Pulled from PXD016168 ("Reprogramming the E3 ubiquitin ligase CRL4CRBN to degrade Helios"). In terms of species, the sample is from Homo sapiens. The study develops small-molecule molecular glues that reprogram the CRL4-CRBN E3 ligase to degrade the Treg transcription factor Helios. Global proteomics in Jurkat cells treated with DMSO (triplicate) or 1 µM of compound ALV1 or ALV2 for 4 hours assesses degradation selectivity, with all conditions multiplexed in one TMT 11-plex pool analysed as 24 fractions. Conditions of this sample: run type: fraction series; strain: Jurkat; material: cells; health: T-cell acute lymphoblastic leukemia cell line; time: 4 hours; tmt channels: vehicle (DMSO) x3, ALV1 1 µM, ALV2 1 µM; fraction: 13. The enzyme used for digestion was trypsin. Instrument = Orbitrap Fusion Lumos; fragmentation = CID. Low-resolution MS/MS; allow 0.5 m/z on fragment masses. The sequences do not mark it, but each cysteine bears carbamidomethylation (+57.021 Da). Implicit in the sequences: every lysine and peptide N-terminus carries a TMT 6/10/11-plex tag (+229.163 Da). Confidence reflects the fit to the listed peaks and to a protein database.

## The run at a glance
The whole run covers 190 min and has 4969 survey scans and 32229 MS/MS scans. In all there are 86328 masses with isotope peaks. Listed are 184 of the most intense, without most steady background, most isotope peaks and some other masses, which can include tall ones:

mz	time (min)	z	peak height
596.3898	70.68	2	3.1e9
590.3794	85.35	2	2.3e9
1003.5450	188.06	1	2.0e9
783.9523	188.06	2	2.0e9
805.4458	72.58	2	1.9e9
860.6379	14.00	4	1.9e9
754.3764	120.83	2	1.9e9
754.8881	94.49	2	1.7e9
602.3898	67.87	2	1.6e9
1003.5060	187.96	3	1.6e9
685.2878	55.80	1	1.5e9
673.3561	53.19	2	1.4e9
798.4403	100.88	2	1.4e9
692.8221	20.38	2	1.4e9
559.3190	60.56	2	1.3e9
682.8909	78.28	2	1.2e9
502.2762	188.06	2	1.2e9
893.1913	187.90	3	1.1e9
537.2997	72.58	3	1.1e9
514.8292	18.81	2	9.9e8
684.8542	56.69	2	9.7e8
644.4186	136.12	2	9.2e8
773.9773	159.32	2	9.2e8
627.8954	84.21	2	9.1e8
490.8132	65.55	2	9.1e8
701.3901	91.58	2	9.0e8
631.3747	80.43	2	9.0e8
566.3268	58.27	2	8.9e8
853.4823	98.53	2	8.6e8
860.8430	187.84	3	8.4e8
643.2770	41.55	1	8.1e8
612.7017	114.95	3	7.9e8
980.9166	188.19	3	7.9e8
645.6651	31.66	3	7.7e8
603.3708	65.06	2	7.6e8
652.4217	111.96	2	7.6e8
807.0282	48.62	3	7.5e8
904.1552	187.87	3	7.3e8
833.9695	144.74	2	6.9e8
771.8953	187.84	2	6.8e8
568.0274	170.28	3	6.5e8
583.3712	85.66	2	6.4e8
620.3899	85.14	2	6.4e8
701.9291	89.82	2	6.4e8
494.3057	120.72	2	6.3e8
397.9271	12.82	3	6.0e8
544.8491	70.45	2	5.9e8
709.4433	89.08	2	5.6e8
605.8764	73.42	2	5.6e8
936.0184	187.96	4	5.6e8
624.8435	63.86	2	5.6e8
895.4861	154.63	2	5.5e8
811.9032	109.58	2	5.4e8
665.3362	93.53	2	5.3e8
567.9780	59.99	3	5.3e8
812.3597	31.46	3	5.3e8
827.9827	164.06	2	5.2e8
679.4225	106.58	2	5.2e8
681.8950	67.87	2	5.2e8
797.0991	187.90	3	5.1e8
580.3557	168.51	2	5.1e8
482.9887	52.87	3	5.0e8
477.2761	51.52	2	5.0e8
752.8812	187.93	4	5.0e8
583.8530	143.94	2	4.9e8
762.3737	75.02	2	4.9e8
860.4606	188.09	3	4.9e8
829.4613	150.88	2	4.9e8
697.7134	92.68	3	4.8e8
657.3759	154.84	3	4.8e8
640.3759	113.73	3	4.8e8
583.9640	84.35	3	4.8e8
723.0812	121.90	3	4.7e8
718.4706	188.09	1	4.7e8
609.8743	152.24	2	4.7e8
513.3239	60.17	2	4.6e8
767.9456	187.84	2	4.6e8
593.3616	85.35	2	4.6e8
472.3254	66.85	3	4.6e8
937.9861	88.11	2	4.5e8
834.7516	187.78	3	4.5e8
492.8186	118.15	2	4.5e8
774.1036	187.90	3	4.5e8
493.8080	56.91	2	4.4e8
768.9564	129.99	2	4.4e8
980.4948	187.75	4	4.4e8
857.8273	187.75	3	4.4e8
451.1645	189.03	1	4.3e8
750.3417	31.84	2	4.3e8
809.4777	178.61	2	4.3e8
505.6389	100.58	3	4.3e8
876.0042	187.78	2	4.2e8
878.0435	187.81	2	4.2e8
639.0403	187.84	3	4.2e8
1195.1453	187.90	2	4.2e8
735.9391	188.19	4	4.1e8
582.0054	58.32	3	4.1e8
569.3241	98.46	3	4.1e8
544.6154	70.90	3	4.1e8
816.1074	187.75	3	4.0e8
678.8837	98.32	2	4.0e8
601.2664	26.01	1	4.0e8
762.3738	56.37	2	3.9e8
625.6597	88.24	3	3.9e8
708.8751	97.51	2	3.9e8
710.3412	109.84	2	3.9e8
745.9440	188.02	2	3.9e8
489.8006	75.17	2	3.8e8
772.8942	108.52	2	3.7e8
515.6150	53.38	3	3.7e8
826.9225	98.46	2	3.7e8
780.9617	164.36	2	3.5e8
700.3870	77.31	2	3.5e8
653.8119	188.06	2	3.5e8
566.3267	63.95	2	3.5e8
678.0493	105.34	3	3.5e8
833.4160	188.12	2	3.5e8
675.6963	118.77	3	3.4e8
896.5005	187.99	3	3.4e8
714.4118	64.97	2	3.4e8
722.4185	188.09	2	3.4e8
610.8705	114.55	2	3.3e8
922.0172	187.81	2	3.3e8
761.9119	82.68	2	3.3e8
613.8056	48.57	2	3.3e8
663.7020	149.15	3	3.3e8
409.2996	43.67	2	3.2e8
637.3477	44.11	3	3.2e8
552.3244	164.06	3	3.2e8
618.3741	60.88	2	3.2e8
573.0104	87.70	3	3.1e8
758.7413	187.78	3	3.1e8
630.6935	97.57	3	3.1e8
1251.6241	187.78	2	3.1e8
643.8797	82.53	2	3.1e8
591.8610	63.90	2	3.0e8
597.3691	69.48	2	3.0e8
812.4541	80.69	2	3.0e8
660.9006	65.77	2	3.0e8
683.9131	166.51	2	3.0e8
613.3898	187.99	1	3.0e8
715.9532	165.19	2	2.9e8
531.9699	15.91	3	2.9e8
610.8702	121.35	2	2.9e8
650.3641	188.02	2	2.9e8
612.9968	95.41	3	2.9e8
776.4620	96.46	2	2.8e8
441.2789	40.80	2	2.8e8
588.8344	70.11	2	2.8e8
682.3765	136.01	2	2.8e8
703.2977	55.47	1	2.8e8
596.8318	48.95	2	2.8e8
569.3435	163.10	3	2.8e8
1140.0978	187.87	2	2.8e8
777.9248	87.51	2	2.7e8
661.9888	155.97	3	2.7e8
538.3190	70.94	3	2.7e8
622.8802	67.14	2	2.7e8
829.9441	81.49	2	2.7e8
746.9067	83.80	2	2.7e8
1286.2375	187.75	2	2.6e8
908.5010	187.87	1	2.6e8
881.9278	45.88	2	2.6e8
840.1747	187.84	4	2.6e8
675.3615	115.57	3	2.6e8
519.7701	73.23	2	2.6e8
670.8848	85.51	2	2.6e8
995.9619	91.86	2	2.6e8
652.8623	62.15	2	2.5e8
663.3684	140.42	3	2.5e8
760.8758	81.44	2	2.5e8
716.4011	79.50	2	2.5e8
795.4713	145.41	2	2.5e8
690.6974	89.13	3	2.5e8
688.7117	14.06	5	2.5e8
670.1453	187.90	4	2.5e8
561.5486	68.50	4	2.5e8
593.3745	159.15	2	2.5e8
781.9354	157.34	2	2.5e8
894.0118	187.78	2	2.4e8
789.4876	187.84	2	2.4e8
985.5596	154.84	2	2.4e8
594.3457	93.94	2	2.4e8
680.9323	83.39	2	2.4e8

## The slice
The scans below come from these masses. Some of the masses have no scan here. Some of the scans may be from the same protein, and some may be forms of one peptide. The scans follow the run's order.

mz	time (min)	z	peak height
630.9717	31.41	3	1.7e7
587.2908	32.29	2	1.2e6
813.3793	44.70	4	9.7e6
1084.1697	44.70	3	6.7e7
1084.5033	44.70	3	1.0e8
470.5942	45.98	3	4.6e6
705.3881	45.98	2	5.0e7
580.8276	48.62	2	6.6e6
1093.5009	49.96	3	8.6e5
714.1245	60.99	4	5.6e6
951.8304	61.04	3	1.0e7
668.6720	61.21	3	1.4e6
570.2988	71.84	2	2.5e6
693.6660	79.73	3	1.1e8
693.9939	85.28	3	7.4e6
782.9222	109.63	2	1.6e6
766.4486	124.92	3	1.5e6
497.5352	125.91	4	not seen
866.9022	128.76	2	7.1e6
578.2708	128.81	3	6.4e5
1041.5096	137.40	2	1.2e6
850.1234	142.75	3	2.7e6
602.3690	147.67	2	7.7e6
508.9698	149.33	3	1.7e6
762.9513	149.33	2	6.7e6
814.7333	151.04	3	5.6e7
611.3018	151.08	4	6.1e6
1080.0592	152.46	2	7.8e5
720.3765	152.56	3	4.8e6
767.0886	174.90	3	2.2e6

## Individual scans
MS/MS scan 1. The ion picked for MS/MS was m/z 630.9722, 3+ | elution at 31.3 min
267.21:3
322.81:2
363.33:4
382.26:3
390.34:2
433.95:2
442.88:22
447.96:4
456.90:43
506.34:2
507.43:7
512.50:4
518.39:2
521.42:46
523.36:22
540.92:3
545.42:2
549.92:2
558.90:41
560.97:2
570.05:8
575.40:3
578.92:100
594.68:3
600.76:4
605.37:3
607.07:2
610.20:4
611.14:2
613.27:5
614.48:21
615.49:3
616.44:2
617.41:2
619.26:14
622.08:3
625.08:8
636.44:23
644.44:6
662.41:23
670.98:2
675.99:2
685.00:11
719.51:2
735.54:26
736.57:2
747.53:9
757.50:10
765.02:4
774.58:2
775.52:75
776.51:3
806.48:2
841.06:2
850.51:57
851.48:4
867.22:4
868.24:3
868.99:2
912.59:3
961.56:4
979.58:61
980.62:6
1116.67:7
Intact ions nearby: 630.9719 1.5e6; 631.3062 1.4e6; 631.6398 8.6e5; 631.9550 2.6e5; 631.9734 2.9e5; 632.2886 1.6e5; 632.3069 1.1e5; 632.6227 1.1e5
Shortlist:
#1 CQGSLHEDVICTSR [near certain, 99%]
From: DNA polymerase delta catalytic subunit (POLD1, P28340)
Assignments: 363.33 is y3; 390.34 is b1; 456.90 is b6^2; 506.34 is y4-NH3; 518.39 is b2; 521.42 is b7^2; 523.36 is y4; 558.90 is y9^2; 575.40 is b3; 578.92 is b8^2; 619.26 is b9-H2O^2 or y5-NH3; 636.44 is y5; 644.44 is b4-H2O; 662.41 is b4; 685.00 is b10^2; 735.54 is y6; 736.57 is y6 isotope; 747.53 is a5; 757.50 is b5-H2O; 765.02 is b11^2; 775.52 is b5; 776.51 is b5 isotope; 850.51 is y7; 851.48 is y7 isotope; 912.59 is b6; 961.56 is y8-H2O; 979.58 is y8; 980.62 is y8 isotope; 1116.67 is y9

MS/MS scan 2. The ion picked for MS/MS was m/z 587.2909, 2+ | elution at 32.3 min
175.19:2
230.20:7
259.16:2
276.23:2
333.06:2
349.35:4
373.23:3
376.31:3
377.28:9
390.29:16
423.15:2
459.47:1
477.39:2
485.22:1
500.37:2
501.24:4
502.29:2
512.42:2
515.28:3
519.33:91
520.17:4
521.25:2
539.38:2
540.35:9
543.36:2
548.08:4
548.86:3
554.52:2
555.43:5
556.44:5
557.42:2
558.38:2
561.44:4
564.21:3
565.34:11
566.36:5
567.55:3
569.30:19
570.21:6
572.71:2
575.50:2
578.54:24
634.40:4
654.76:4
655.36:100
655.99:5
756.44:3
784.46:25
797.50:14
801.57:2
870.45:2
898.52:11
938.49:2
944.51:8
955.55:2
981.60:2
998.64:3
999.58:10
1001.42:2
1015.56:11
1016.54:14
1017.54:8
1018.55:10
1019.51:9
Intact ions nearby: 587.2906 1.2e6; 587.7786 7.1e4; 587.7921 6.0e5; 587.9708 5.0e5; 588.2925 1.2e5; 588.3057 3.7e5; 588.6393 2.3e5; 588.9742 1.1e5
Shortlist:
#1 FYDENTR [near certain, 99%]
From: Membrane-bound transcription factor site-1 protease (MBTPS1, Q14703)
Assignments: 175.19 is y1; 276.23 is y2; 349.35 is a1; 373.23 is y3-NH3; 377.28 is b1; 390.29 is y3; 501.24 is y4-H2O; 512.42 is a2; 519.33 is y4; 520.17 is y4 isotope; 540.35 is b2; 578.54 is precursor-H2O^2; 634.40 is y5; 655.36 is b3; 756.44 is a4; 784.46 is b4; 797.50 is y6; 898.52 is b5; 999.58 is b6

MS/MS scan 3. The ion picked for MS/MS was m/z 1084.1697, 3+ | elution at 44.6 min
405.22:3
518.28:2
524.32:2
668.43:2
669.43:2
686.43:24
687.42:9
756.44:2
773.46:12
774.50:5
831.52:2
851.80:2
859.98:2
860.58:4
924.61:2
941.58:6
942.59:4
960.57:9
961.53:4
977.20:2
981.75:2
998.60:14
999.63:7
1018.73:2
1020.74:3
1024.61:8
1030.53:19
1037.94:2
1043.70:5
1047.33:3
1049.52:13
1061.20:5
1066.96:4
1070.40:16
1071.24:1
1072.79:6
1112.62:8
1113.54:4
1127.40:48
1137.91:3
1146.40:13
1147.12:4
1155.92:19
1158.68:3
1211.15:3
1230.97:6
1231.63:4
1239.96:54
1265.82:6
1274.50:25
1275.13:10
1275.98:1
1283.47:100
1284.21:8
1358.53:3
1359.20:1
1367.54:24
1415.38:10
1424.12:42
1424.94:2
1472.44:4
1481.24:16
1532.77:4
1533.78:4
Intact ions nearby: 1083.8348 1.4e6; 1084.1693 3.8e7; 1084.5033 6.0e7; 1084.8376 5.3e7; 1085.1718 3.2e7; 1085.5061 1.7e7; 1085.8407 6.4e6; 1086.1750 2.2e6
Shortlist:
#1 EQAEGSEPTSGTEGPEHSVNGPASPALNQGS [near certain, 99%]
From: Receptor-type tyrosine-protein phosphatase C (PTPRC, P08575)
Assignments: 405.22 is y4; 518.28 is y5; 668.43 is y7-H2O; 686.43 is y7; 773.46 is y8; 774.50 is y8 isotope; 859.98 is y18^2; 941.58 is y10; 960.57 is b7; 961.53 is b7 isotope; 977.20 is b17^2; 998.60 is y11; 999.63 is y11 isotope; 1020.74 is b18^2; 1047.33 is y22^2; 1061.20 is b19-H2O^2; 1070.40 is b19^2; 1112.62 is y12; 1113.54 is y12 isotope; 1127.40 is b20^2; 1146.40 is y24^2; 1155.92 is b21^2; 1158.68 is b9; 1239.96 is b23^2; 1283.47 is b24^2; 1367.54 is b26^2; 1424.12 is b27^2; 1532.77 is b13; 1533.78 is b13 isotope

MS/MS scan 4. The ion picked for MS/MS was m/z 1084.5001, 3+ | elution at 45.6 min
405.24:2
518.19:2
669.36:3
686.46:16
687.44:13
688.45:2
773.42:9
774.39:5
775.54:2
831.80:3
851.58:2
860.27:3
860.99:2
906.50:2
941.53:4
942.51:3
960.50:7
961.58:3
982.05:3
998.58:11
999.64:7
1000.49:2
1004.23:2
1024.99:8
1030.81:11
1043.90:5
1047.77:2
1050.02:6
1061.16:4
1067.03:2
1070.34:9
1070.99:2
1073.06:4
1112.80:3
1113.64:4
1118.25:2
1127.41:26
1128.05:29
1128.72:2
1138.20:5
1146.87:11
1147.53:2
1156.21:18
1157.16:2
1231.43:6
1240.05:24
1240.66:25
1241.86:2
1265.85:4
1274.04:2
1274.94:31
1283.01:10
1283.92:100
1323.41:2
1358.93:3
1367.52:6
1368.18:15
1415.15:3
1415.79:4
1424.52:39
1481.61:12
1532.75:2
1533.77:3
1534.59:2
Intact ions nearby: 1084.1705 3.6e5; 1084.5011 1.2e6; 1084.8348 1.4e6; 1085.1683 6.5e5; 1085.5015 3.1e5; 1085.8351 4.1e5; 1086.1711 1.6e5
Relative to scan 3, the neutral mass is about 0.99 Da heavier. Recurring here: that scan's b27^2, y4, y7, y8, y10, y11, y22^2 and y24^2.
Shortlist:
#1 EQAEGSEPTSGTEGPEHSVN(deam)GPASPALNQGS [likely, 65%]
From: Receptor-type tyrosine-protein phosphatase C (PTPRC, P08575), if the peptide is right
Assignments: 405.24 is y4; 686.46 is y7; 773.42 is y8; 851.58 is y18-H2O^2; 941.53 is y10; 960.50 is b7; 961.58 is b7 isotope; 998.58 is y11; 999.64 is y11 isotope; 1004.23 is y21^2; 1047.77 is y22^2; 1061.16 is b19-H2O^2; 1070.34 is b19^2; 1113.64 is y12; 1127.41 is b20^2; 1146.87 is y24^2; 1156.21 is b21^2; 1240.05 is b23^2; 1283.01 is y27^2; 1283.92 is b24^2; 1424.52 is b27^2; 1481.61 is b28^2; 1532.75 is b13; 1533.77 is b13 isotope

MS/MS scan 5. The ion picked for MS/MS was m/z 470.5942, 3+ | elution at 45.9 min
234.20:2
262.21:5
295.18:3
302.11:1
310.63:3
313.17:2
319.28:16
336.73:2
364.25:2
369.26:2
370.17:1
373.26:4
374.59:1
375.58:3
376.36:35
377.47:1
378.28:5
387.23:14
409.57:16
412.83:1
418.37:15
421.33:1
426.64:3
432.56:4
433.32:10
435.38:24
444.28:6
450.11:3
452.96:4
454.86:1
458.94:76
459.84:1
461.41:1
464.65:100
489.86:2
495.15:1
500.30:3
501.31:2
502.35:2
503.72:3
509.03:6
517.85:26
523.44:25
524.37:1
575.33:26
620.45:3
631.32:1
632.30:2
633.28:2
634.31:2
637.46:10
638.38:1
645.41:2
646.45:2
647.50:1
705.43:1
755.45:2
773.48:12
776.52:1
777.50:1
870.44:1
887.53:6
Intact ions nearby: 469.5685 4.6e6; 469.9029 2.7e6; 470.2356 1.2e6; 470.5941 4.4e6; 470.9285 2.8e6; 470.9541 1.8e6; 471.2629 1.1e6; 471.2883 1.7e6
Shortlist:
#1 DTEPTNFK [near certain, 99%]
From: Condensin complex subunit 2 (NCAPH, Q15003)
Assignments: 262.21 is y2^2; 319.28 is y3^2; 336.73 is b4^2; 376.36 is y1; 377.47 is y1 isotope; 378.28 is b5-H2O^2; 387.23 is b5^2; 409.57 is y5-H2O^2; 418.37 is a2 or y5^2; 435.38 is b6-H2O^2; 444.28 is b6^2; 464.65 is precursor-H2O^3; 517.85 is b7^2; 523.44 is y2; 524.37 is y2 isotope; 575.33 is b3; 620.45 is y3-NH3; 637.46 is y3; 638.38 is y3 isotope; 773.48 is b5; 887.53 is b6

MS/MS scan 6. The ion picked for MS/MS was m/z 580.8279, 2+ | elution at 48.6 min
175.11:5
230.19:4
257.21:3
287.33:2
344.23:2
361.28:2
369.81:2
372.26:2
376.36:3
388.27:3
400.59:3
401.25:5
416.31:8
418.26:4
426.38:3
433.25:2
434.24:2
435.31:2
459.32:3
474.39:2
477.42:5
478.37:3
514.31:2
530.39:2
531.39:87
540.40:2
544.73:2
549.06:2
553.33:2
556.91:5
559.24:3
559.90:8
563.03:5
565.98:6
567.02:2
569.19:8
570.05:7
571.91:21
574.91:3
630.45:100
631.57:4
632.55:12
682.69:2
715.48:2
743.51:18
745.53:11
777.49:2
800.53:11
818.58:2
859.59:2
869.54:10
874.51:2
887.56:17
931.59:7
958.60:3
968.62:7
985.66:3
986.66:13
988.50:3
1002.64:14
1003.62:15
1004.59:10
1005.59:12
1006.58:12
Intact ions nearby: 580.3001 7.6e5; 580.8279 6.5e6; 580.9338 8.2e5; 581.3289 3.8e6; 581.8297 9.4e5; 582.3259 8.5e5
Shortlist:
#1 GEDVLGSVR [near certain, 99%]
From: Methionine--tRNA ligase, cytoplasmic (MARS1, P56192)
Assignments: 175.11 is y1; 361.28 is y3; 388.27 is a2; 401.25 is y4-NH3; 416.31 is b2; 418.26 is y4; 531.39 is y5 or b3; 571.91 is precursor-H2O^2; 630.45 is y6; 631.57 is y6 isotope; 743.51 is b5; 745.53 is y7; 800.53 is b6; 869.54 is b7-H2O; 874.51 is y8; 887.56 is b7; 958.60 is a8; 968.62 is b8-H2O; 986.66 is b8

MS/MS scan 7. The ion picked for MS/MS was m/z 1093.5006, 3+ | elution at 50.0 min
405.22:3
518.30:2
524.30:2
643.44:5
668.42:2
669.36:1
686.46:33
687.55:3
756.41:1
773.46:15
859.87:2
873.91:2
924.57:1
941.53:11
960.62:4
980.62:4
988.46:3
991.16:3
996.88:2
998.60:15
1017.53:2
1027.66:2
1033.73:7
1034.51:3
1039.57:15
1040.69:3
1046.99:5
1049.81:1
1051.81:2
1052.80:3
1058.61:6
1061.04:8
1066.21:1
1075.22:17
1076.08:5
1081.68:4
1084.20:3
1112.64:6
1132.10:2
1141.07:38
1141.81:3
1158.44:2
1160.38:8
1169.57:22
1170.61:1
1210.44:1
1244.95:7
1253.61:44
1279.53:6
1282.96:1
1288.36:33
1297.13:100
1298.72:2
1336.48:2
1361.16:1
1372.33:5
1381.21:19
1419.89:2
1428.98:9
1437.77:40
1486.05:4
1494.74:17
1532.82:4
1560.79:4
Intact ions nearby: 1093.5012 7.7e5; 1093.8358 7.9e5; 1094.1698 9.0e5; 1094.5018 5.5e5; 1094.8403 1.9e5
Shortlist:
#1 EQAEGSEPTSGT(fo)EGPEHSVNGPASPALNQGS [long shot, 35%]
#2 EQAEGSEPTS(fo)GTEGPEHSVNGPASPALNQGS [long shot, 25%]
#3 EQAEGSEPTSGTEGPEHS(fo)VNGPASPALNQGS [long shot, 10%]
#4 EQAEGS(fo)EPTSGTEGPEHSVNGPASPALNQGS [long shot, 5%]
Same sequence; the site is what is uncertain.
From: Receptor-type tyrosine-protein phosphatase C (PTPRC, P08575), if the peptide is right
Assignments for the leading candidate: 405.22 is y4; 518.30 is y5; 686.46 is y7; 773.46 is y8; 859.87 is y18^2; 941.53 is y10; 960.62 is b7; 991.16 is b17^2; 998.60 is y11; 1017.53 is y21^2; 1039.57 is b8-H2O; 1040.69 is b8-H2O isotope; 1061.04 is y22^2; 1075.22 is b19-H2O^2; 1084.20 is b19^2; 1112.64 is y12; 1132.10 is b20-H2O^2; 1141.07 is b20^2; 1169.57 is b21^2; 1253.61 is b23^2; 1298.72 is y14; 1372.33 is b26-H2O^2; 1381.21 is b26^2; 1428.98 is b27-H2O^2; 1437.77 is b27^2; 1494.74 is b28^2; 1532.82 is a13; 1560.79 is b13

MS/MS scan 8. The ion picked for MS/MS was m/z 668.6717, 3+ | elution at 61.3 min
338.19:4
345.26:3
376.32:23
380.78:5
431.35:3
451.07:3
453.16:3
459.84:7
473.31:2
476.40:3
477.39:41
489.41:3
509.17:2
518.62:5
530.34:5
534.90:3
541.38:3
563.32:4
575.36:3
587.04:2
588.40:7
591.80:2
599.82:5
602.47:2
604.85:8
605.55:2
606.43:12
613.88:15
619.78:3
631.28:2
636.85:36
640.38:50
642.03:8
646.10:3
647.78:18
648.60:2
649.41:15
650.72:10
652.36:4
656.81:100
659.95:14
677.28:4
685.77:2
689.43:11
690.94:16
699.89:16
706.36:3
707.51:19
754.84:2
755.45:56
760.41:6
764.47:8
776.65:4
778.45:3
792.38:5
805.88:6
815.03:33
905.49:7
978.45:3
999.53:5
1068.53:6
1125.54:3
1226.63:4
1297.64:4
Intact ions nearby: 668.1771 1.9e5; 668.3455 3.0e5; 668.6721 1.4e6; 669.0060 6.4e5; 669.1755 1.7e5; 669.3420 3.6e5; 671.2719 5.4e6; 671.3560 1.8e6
Shortlist:
#1 LCGTDEYGTATETK [near certain, 99%]
From: Methionine--tRNA ligase, cytoplasmic (MARS1, P56192)
Assignments: 376.32 is y1; 477.39 is y2; 534.90 is b7^2; 563.32 is b8^2; 588.40 is y3-H2O; 604.85 is b9-H2O^2; 606.43 is y3; 613.88 is b9^2; 640.38 is b10-H2O^2; 649.41 is b10^2; 689.43 is y4-H2O; 690.94 is b11-H2O^2; 699.89 is b11^2; 707.51 is y4; 755.45 is b12-H2O^2; 764.47 is b12^2; 778.45 is y5; 805.88 is b13-H2O^2; 815.03 is b13^2; 905.49 is b6; 1068.53 is b7; 1125.54 is b8; 1226.63 is b9; 1297.64 is b10

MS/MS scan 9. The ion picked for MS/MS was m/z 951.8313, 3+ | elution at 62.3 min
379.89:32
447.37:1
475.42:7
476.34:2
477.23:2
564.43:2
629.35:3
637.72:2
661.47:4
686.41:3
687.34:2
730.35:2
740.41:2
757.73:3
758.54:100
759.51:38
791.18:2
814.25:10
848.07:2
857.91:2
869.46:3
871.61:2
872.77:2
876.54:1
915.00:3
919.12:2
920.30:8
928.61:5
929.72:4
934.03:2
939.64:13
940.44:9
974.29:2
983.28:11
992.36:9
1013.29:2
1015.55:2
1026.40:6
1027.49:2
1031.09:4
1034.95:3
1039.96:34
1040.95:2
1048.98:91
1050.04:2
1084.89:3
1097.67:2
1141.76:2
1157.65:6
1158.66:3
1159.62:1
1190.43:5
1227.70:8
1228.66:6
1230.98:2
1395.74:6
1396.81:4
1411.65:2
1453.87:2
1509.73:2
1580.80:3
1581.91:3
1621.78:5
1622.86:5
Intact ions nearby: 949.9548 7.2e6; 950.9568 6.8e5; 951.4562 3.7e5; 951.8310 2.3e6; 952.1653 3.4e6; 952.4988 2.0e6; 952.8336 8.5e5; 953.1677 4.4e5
Shortlist:
#1 TGSPGGPGVSGGSPAGGAGGGSSGLPPSTK [near certain, 99%]
From: Cytoplasmic dynein 1 light intermediate chain 1 (DYNC1LI1, Q9Y6G9)
Assignments: 379.89 is y5^2; 475.42 is b3; 476.34 is b3 isotope; 564.43 is y3; 629.35 is b5; 661.47 is y4; 686.41 is b6; 758.54 is y5; 759.51 is y5 isotope; 814.25 is y17^2; 871.61 is y6; 920.30 is b22^2; 928.61 is y7; 929.72 is y7 isotope; 939.64 is b9; 940.44 is b9 isotope; 983.28 is b24-H2O^2; 992.36 is b24^2; 1039.96 is b25-H2O^2; 1048.98 is b25^2; 1084.89 is y24^2; 1190.43 is y27^2; 1227.70 is b13; 1228.66 is b13 isotope; 1395.74 is b15; 1396.81 is b15 isotope; 1509.73 is b17; 1580.80 is b18; 1581.91 is b18 isotope

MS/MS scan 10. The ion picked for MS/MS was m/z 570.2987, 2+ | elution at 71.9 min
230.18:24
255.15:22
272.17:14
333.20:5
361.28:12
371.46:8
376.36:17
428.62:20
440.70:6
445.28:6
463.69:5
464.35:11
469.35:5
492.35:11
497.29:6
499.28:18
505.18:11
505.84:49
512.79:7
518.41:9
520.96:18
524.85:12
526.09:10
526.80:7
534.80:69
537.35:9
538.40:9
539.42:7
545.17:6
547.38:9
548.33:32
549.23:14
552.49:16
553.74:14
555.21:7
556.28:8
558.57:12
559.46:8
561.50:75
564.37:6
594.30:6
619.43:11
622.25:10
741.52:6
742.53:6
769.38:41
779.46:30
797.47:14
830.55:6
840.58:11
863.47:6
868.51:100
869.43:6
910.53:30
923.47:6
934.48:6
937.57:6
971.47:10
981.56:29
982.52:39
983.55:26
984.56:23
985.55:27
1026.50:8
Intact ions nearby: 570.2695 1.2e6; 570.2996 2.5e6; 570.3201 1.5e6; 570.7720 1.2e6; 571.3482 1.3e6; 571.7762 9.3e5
Shortlist:
#1 MCTFVPR [near certain, 98%]
From: EEF1A lysine methyltransferase 1 (EEF1AKMT1, Q8WVE0)
Assignments: 255.15 is y2-NH3; 272.17 is y2; 333.20 is a1; 361.28 is b1; 371.46 is y3; 518.41 is y4; 561.50 is precursor-H2O^2; 594.30 is a3; 619.43 is y5; 622.25 is b3; 769.38 is b4; 779.46 is y6; 868.51 is b5; 869.43 is b5 isotope; 937.57 is a6

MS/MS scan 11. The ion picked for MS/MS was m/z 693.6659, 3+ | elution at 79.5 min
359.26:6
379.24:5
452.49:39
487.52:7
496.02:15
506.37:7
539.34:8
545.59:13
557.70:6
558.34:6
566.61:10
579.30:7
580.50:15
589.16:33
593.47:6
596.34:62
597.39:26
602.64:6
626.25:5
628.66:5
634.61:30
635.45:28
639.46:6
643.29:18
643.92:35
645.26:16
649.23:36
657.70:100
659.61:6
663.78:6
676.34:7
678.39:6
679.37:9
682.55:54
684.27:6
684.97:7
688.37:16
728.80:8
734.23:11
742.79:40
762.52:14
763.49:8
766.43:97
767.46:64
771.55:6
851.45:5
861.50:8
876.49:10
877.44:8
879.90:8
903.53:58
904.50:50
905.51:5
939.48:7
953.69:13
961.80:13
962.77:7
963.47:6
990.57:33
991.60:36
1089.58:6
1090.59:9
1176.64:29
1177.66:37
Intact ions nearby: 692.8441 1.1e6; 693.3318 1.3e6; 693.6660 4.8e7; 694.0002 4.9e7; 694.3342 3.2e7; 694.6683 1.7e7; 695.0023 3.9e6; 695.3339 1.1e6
Shortlist:
#1 EFQQNNWHAVGCGFR [near certain, 99%]
From: Methionine adenosyltransferase 2 subunit beta (MAT2B, Q9NZL9)
Assignments: 359.26 is b1; 379.24 is y3; 452.49 is y8^2; 496.02 is b6^2; 506.37 is b2; 539.34 is y4; 545.59 is y9^2; 579.30 is y5-NH3; 589.16 is b7^2; 596.34 is y5; 597.39 is y5 isotope; 602.64 is y10^2; 657.70 is b8^2; 659.61 is y11^2; 678.39 is y6-NH3; 742.79 is b10^2; 762.52 is b4; 763.49 is b4 isotope; 766.43 is y7; 876.49 is b5; 903.53 is y8; 990.57 is b6; 1089.58 is y9; 1176.64 is b7

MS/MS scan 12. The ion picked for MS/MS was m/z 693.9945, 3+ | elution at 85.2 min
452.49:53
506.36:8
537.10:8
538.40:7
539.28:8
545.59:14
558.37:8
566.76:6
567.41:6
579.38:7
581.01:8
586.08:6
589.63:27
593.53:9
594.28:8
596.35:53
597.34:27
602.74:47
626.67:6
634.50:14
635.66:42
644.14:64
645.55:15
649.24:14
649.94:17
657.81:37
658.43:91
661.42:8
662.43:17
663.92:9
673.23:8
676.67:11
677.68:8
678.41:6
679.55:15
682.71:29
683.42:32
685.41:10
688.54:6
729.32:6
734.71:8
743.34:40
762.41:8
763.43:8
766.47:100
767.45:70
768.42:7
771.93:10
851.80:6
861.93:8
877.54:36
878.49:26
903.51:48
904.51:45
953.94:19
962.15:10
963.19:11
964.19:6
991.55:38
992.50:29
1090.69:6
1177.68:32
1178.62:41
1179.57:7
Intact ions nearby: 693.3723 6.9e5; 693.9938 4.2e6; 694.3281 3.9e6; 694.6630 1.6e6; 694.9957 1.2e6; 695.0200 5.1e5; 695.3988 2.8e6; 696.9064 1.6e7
Against scan 11, the neutral mass is about 0.99 Da heavier. Shared peaks include that scan's b8^2, y4, y5, y7, y8, y8^2, y9^2 and y10^2.
Shortlist:
#1 EFQQN(deam)NWHAVGCGFR [likely, 65%]
#2 EFQQNN(deam)WHAVGCGFR [long shot, 20%]
#3 EFQQ(deam)NNWHAVGCGFR [long shot, 5%]
#4 EFQ(deam)QNNWHAVGCGFR [long shot, 5%]
Same sequence; the site is what is uncertain.
From: Methionine adenosyltransferase 2 subunit beta (MAT2B, Q9NZL9)
Assignments for the leading candidate: 452.49 is y8^2; 506.36 is b2; 539.28 is y4; 545.59 is y9^2; 579.38 is y5-NH3; 589.63 is b7^2; 596.35 is y5; 597.34 is y5 isotope; 602.74 is y10^2; 634.50 is b3; 657.81 is b8^2; 678.41 is y6-NH3; 743.34 is b10^2; 762.41 is b4 or b11-H2O^2; 766.47 is y7; 877.54 is b5; 878.49 is b5 isotope; 903.51 is y8; 991.55 is b6; 992.50 is b6 isotope; 1177.68 is b7

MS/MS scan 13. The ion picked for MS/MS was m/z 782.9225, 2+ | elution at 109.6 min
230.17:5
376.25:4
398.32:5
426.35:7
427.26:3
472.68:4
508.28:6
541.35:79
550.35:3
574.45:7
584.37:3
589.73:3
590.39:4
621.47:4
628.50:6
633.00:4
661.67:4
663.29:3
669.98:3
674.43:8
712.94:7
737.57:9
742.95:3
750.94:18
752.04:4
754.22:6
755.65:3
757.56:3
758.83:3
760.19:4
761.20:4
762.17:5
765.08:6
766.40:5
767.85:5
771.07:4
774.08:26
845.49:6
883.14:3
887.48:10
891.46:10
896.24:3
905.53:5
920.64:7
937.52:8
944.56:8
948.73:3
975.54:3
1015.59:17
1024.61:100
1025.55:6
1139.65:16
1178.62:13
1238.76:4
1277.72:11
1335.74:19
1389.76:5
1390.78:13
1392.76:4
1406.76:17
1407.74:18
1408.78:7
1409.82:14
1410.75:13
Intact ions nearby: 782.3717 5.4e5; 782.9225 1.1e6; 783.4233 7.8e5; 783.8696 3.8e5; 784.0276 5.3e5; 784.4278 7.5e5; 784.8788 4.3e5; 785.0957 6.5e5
Shortlist:
#1 PVDSGCVAYVLR [near certain, 99%]
From: Endoplasmic reticulum transmembrane helix translocase (ATP13A1, Q9HD20)
Assignments: 398.32 is a2; 426.35 is b2; 541.35 is b3; 550.35 is y4; 621.47 is y5; 628.50 is b4; 774.08 is precursor-H2O^2; 845.49 is b6; 937.52 is y8; 944.56 is b7; 1015.59 is b8; 1024.61 is y9; 1025.55 is y9 isotope; 1139.65 is y10; 1178.62 is b9; 1238.76 is y11; 1277.72 is b10; 1390.78 is b11

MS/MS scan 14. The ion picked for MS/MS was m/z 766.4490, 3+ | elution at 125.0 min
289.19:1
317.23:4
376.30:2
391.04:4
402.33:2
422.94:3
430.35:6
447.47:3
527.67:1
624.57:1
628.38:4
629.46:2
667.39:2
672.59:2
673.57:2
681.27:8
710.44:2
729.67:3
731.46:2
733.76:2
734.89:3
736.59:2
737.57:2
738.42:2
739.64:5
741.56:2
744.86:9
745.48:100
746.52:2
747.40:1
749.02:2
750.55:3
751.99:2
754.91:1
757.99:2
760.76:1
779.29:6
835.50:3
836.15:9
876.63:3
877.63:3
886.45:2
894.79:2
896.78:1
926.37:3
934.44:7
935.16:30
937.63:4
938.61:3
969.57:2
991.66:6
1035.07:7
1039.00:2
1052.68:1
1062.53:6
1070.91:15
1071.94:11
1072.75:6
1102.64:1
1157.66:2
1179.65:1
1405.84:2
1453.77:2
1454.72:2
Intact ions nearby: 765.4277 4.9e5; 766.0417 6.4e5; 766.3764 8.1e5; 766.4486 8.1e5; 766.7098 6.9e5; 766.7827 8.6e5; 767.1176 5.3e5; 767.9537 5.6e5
Shortlist:
#1 SLPPLRPQQNPVLPVAGER [near certain, 99%]
From: Methionine--tRNA ligase, cytoplasmic (MARS1, P56192)
Assignments: 317.23 is b1; 402.33 is a2; 430.35 is b2; 447.47 is b6^2; 628.38 is y6; 629.46 is y6 isotope; 681.27 is b10^2; 729.67 is b11^2; 741.56 is y7; 779.29 is b12^2; 835.50 is b13^2; 876.63 is b6-NH3; 934.44 is y17^2; 937.63 is y9; 938.61 is y9 isotope; 1179.65 is y11

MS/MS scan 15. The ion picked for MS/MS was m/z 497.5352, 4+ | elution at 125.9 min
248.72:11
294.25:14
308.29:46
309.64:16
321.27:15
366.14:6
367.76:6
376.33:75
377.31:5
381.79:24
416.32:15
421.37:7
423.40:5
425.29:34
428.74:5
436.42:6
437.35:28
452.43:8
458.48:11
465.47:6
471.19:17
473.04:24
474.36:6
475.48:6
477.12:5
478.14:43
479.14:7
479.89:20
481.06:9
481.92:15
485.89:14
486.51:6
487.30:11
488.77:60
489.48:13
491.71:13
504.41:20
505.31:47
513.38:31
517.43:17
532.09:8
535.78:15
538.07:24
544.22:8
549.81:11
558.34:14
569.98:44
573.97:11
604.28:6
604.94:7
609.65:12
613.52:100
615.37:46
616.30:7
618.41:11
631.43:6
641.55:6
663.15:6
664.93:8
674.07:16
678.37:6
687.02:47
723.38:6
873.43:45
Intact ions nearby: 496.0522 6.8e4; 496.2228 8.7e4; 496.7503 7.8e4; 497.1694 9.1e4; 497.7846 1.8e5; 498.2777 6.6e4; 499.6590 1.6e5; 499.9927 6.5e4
Shortlist:
#1 TFHFSLALAEHQK [near certain, 99%]
From: Zinc finger and SCAN domain-containing protein 18 (ZSCAN18, Q8TBC5)
Assignments: 308.29 is b3^2; 321.27 is y3^2; 376.33 is y1; 377.31 is y1 isotope; 381.79 is b4^2; 421.37 is y5^2; 425.29 is b5^2; 458.48 is y10^3; 473.04 is b6-H2O^2; 478.14 is y6^2 or b2; 481.92 is b6^2; 487.30 is y2-NH3; 504.41 is y2; 513.38 is y7^2; 517.43 is b7^2; 569.98 is y8^2; 573.97 is b8^2; 609.65 is b9^2; 613.52 is y9^2; 615.37 is b3; 616.30 is b3 isotope; 641.55 is y3; 674.07 is b10^2; 687.02 is y10^2

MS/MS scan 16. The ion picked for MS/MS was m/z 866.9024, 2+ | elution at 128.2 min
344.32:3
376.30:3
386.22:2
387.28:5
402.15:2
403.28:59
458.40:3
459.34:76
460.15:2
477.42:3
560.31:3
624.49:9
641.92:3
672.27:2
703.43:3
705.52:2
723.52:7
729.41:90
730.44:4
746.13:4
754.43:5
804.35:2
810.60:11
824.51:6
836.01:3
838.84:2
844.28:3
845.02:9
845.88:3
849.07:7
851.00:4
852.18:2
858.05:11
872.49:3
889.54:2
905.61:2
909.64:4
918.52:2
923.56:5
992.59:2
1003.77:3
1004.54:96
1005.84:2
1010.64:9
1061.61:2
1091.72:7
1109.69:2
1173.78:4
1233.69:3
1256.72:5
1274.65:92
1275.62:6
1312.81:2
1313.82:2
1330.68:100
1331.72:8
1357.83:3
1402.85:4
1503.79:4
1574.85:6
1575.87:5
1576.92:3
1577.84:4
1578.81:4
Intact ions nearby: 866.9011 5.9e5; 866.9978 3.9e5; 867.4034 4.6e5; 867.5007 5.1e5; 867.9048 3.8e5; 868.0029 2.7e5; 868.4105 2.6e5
Shortlist:
#1 GGDPFWDGPGDPMR [near certain, 99%]
From: Serine/threonine-protein phosphatase 1 regulatory subunit 10 (PPP1R10, Q96QC0)
Assignments: 344.32 is b2; 386.22 is y3-NH3; 403.28 is y3; 459.34 is b3; 460.15 is b3 isotope; 703.43 is b5; 729.41 is y7; 730.44 is y7 isotope; 858.05 is precursor-H2O^2; 872.49 is b6-NH3; 889.54 is b6; 1004.54 is b7; 1061.61 is b8; 1256.72 is y11-H2O; 1274.65 is y11; 1275.62 is y11 isotope; 1330.68 is b11; 1331.72 is b11 isotope

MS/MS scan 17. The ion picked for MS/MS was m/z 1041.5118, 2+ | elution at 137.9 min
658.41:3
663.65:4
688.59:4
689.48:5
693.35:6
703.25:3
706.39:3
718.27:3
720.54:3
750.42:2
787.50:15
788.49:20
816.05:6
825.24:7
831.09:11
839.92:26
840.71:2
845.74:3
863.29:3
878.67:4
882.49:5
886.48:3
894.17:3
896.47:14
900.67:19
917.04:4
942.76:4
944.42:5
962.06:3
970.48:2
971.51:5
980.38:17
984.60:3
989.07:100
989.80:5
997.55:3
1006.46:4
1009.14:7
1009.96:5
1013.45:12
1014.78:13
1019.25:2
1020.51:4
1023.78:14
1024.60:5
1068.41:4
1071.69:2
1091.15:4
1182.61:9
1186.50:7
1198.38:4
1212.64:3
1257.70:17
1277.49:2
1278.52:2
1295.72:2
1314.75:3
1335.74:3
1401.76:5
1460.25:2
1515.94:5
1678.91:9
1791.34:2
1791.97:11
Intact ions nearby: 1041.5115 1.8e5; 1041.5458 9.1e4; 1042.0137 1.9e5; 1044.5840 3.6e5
Shortlist:
#1 VELSEINGDAGSNYINAS [near certain, 99%]
From: Receptor-type tyrosine-protein phosphatase C (PTPRC, P08575)
Assignments: 658.41 is b4; 750.42 is y7-H2O; 787.50 is b5; 882.49 is b6-H2O; 896.47 is y9; 900.67 is b6; 997.55 is b7-NH3; 1014.78 is b7; 1071.69 is b8; 1182.61 is y12; 1257.70 is b10; 1295.72 is y13; 1314.75 is b11; 1401.76 is b12; 1515.94 is b13; 1678.91 is b14; 1791.97 is b15

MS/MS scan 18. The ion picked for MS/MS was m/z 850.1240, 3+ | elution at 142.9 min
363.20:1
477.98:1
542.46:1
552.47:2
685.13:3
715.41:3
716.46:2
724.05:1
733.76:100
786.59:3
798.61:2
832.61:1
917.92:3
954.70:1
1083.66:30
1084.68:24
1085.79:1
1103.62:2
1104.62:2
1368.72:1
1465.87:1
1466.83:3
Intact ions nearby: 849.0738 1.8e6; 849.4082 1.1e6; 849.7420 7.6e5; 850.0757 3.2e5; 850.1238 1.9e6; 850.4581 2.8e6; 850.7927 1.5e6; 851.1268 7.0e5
Shortlist:
#1 DLGSLPAAEPPPAPESGLEDK [very likely, 90%]
From: TATA box-binding protein-associated factor RNA polymerase I subunit C (TAF1C, Q15572)
Assignments: 552.47 is y8^2; 685.13 is y11^2; 733.76 is y12^2; 917.92 is y16^2; 954.70 is b8; 1083.66 is b9; 1084.68 is b9 isotope; 1103.62 is y8; 1368.72 is y11; 1465.87 is y12

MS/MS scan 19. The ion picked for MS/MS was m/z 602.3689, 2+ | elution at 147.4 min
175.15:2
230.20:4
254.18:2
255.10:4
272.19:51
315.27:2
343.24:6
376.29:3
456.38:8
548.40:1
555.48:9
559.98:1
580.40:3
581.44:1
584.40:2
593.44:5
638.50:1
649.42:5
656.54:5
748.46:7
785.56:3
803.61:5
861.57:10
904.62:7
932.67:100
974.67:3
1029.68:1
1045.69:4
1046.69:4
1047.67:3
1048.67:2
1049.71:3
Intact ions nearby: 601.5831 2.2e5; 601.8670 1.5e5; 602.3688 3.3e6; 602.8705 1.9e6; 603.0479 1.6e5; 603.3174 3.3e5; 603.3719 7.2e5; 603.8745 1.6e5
Shortlist:
#1 LLVTFEPR [near certain, 99%]
From: DNA-binding protein SMUBP-2 (IGHMBP2, P38935)
Assignments: 175.15 is y1; 254.18 is y2-H2O; 272.19 is y2; 315.27 is a1; 343.24 is b1; 456.38 is b2; 548.40 is y4; 555.48 is b3; 593.44 is precursor-H2O^2; 638.50 is b4-H2O; 649.42 is y5; 656.54 is b4; 748.46 is y6; 785.56 is b5-H2O; 803.61 is b5; 861.57 is y7; 904.62 is a6; 932.67 is b6; 1029.68 is b7

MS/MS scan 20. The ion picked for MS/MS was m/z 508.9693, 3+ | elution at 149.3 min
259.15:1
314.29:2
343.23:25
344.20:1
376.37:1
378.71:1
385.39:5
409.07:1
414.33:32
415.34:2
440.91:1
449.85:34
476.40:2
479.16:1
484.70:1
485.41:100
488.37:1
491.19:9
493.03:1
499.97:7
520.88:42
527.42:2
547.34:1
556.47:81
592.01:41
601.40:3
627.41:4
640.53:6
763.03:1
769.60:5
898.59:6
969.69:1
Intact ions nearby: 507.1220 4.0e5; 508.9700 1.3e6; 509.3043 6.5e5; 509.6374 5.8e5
Shortlist:
#1 LLALEEAAAAPAR [near certain, 99%]
From: E3 ubiquitin-protein ligase RNF187 (RNF187, Q5TA31)
Assignments: 343.23 is y3; 385.39 is b5^2; 414.33 is y4; 415.34 is y4 isotope; 449.85 is b6^2; 476.40 is b7-H2O^2; 485.41 is y5 or b7^2; 491.19 is y10-H2O^2 or y10-NH3^2; 499.97 is y10^2; 520.88 is b8^2; 527.42 is b3; 556.47 is y6 or b9^2; 592.01 is y12^2 or b10^2; 627.41 is y7; 640.53 is b4; 769.60 is b5; 898.59 is b6

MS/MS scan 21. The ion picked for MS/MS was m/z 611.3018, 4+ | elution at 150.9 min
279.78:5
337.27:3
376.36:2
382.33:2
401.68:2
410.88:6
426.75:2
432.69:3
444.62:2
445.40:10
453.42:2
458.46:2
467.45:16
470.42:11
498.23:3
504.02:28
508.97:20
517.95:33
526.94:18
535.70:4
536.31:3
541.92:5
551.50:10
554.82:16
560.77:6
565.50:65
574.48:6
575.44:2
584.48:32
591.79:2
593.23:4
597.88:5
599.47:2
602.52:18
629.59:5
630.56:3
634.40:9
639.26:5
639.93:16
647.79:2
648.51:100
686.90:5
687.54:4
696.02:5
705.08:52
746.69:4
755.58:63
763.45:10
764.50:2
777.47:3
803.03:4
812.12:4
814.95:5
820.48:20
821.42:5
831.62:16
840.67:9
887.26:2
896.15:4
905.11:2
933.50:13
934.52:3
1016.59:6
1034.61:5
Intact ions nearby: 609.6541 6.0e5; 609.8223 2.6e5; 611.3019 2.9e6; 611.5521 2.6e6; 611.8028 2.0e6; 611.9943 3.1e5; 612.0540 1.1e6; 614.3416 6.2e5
Shortlist:
#1 SWMEGLTLQDYSEHCK [near certain, 99%]
From: 26S proteasome non-ATPase regulatory subunit 14 (PSMD14, O00487)
Assignments: 337.27 is y3^2; 376.36 is y1; 445.40 is y5^2; 467.45 is b6^2; 470.42 is y9^3; 504.02 is y10^3; 517.95 is b7^2; 526.94 is y6^2; 536.31 is y2; 565.50 is b8-H2O^2; 574.48 is b8^2; 584.48 is y7^2; 634.40 is b3; 648.51 is y8^2; 705.08 is y9^2; 755.58 is y10^2; 763.45 is b4; 764.50 is b4 isotope; 777.47 is b11^2; 820.48 is b5; 821.42 is b5 isotope; 831.62 is y12-H2O^2; 840.67 is y12^2; 933.50 is b6; 934.52 is b6 isotope; 1016.59 is b7-H2O

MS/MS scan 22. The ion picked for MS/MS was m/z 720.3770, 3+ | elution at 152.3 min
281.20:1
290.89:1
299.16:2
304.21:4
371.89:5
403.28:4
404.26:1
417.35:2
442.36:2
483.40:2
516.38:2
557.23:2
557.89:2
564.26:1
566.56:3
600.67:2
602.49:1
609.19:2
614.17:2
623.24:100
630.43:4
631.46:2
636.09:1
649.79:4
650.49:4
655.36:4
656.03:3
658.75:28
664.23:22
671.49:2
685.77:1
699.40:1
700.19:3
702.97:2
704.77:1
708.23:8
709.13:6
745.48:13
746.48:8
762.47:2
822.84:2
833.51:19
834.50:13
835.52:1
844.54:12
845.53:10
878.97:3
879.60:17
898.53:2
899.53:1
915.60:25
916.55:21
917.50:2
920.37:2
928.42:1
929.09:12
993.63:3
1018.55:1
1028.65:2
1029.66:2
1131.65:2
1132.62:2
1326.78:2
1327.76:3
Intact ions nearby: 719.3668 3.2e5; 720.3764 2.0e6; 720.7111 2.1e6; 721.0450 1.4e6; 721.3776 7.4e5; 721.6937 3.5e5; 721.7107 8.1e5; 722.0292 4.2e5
Shortlist:
#1 VLCCAPSNIAVDNLVER [near certain, 99%]
From: DNA-binding protein SMUBP-2 (IGHMBP2, P38935)
Assignments: 304.21 is y2; 403.28 is y3; 404.26 is y3 isotope; 566.56 is b8^2; 623.24 is b9^2; 630.43 is y5; 658.75 is b10^2; 664.23 is y12^2; 708.23 is b11^2; 745.48 is y6; 746.48 is y6 isotope; 762.47 is b4; 833.51 is b5; 834.50 is b5 isotope; 844.54 is y7; 878.97 is b14^2; 898.53 is y8-NH3; 899.53 is y8-NH3 isotope; 915.60 is y8; 1028.65 is y9; 1131.65 is b8; 1326.78 is y12

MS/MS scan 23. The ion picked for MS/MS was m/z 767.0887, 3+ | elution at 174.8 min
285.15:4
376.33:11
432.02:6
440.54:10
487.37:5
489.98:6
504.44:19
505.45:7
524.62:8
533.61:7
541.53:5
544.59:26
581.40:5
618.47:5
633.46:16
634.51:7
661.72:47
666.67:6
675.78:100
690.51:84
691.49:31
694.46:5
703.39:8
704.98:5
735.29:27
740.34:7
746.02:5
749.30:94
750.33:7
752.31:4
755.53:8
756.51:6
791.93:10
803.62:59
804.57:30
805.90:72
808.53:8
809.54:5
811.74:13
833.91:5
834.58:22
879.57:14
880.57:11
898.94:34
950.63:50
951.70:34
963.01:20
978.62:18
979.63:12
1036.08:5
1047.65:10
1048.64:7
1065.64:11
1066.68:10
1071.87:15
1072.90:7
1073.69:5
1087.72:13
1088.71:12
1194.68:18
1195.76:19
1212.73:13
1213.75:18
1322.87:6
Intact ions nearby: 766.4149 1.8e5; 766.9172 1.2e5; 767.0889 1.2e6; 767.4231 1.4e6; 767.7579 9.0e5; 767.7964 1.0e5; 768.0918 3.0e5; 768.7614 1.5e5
Shortlist:
#1 SYTLNAVSFHFLGEQK [near certain, 99%]
From: DNA polymerase delta catalytic subunit (POLD1, P28340)
Assignments: 376.33 is y1; 440.54 is b6^2; 487.37 is y2-NH3; 504.44 is y2; 505.45 is y2 isotope; 524.62 is b8-H2O^2; 533.61 is b8^2; 544.59 is y7^2; 581.40 is b3; 633.46 is y3; 634.51 is y3 isotope; 661.72 is y9^2; 675.78 is b10^2; 690.51 is y4; 691.49 is y4 isotope; 694.46 is b4; 749.30 is b11^2; 803.62 is y5; 804.57 is y5 isotope; 805.90 is b12^2; 808.53 is b5; 809.54 is b5 isotope; 879.57 is b6; 898.94 is b14^2; 950.63 is y6; 951.70 is y6 isotope; 978.62 is b7; 979.63 is b7 isotope; 1047.65 is b8-H2O; 1065.64 is b8; 1087.72 is y7; 1194.68 is b9-H2O; 1212.73 is b9

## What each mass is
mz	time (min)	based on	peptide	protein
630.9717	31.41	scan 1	CQGSLHEDVICTSR	POLD1
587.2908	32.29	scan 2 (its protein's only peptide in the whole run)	FYDENTR	MBTPS1 (rests on one peptide)
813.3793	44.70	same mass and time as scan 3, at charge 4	EQAEGSEPTSGTEGPEHSVNGPASPALNQGS	PTPRC
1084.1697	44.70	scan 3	EQAEGSEPTSGTEGPEHSVNGPASPALNQGS	PTPRC
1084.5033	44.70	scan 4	EQAEGSEPTSGTEGPEHSVN(deam)GPASPALNQGS (uncertain)	PTPRC, if the peptide is right
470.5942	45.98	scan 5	DTEPTNFK	NCAPH
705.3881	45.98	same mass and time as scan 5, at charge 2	DTEPTNFK	NCAPH
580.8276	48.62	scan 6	GEDVLGSVR	MARS1
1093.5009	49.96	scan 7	EQAEGSEPTSGT(fo)EGPEHSVNGPASPALNQGS (only a guess)	PTPRC, if the peptide is right
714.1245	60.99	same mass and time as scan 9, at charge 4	TGSPGGPGVSGGSPAGGAGGGSSGLPPSTK	DYNC1LI1
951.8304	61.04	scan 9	TGSPGGPGVSGGSPAGGAGGGSSGLPPSTK	DYNC1LI1
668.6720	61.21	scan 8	LCGTDEYGTATETK	MARS1
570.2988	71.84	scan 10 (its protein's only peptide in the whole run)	MCTFVPR	EEF1AKMT1 (rests on one peptide)
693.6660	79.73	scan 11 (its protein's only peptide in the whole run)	EFQQNNWHAVGCGFR	MAT2B (rests on one peptide)
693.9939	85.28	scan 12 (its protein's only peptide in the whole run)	EFQQN(deam)NWHAVGCGFR (site uncertain)	MAT2B (rests on one peptide)
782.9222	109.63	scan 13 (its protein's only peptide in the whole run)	PVDSGCVAYVLR	ATP13A1 (rests on one peptide)
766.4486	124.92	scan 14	SLPPLRPQQNPVLPVAGER	MARS1
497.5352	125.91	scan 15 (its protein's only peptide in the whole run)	TFHFSLALAEHQK	ZSCAN18 (rests on one peptide)
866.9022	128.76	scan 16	GGDPFWDGPGDPMR	PPP1R10
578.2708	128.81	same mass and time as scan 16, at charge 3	GGDPFWDGPGDPMR	PPP1R10
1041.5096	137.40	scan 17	VELSEINGDAGSNYINAS	PTPRC
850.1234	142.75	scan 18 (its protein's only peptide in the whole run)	DLGSLPAAEPPPAPESGLEDK	TAF1C (rests on one peptide)
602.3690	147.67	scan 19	LLVTFEPR	IGHMBP2
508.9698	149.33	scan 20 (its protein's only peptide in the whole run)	LLALEEAAAAPAR	RNF187 (rests on one peptide)
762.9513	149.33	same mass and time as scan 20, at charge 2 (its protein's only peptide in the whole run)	LLALEEAAAAPAR	RNF187 (rests on one peptide)
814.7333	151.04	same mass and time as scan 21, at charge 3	SWMEGLTLQDYSEHCK	PSMD14
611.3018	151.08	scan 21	SWMEGLTLQDYSEHCK	PSMD14
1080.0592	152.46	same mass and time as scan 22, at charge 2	VLCCAPSNIAVDNLVER	IGHMBP2
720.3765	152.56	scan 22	VLCCAPSNIAVDNLVER	IGHMBP2
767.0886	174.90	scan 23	SYTLNAVSFHFLGEQK	POLD1

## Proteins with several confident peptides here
- Scans 1 and 23: 2 peptides of DNA polymerase delta catalytic subunit (POLD1, P28340). These scans cover residues 471-486 and 1061-1074 of its 1107 residues.
- Scans 3 and 17: 2 peptides of Receptor-type tyrosine-protein phosphatase C (PTPRC, P08575). These scans cover residues 694-711 and 1276-1306 of its 1306 residues. Scans 4 and 7 may belong here too.
- Scans 6, 8 and 14: 3 peptides of Methionine--tRNA ligase, cytoplasmic (MARS1, P56192). These scans cover residues 110-118, 246-264 and 308-321 of its 900 residues.
- Scans 19 and 22: 2 peptides of DNA-binding protein SMUBP-2 (IGHMBP2, P38935). These scans cover residues 63-70 and 238-254 of its 993 residues.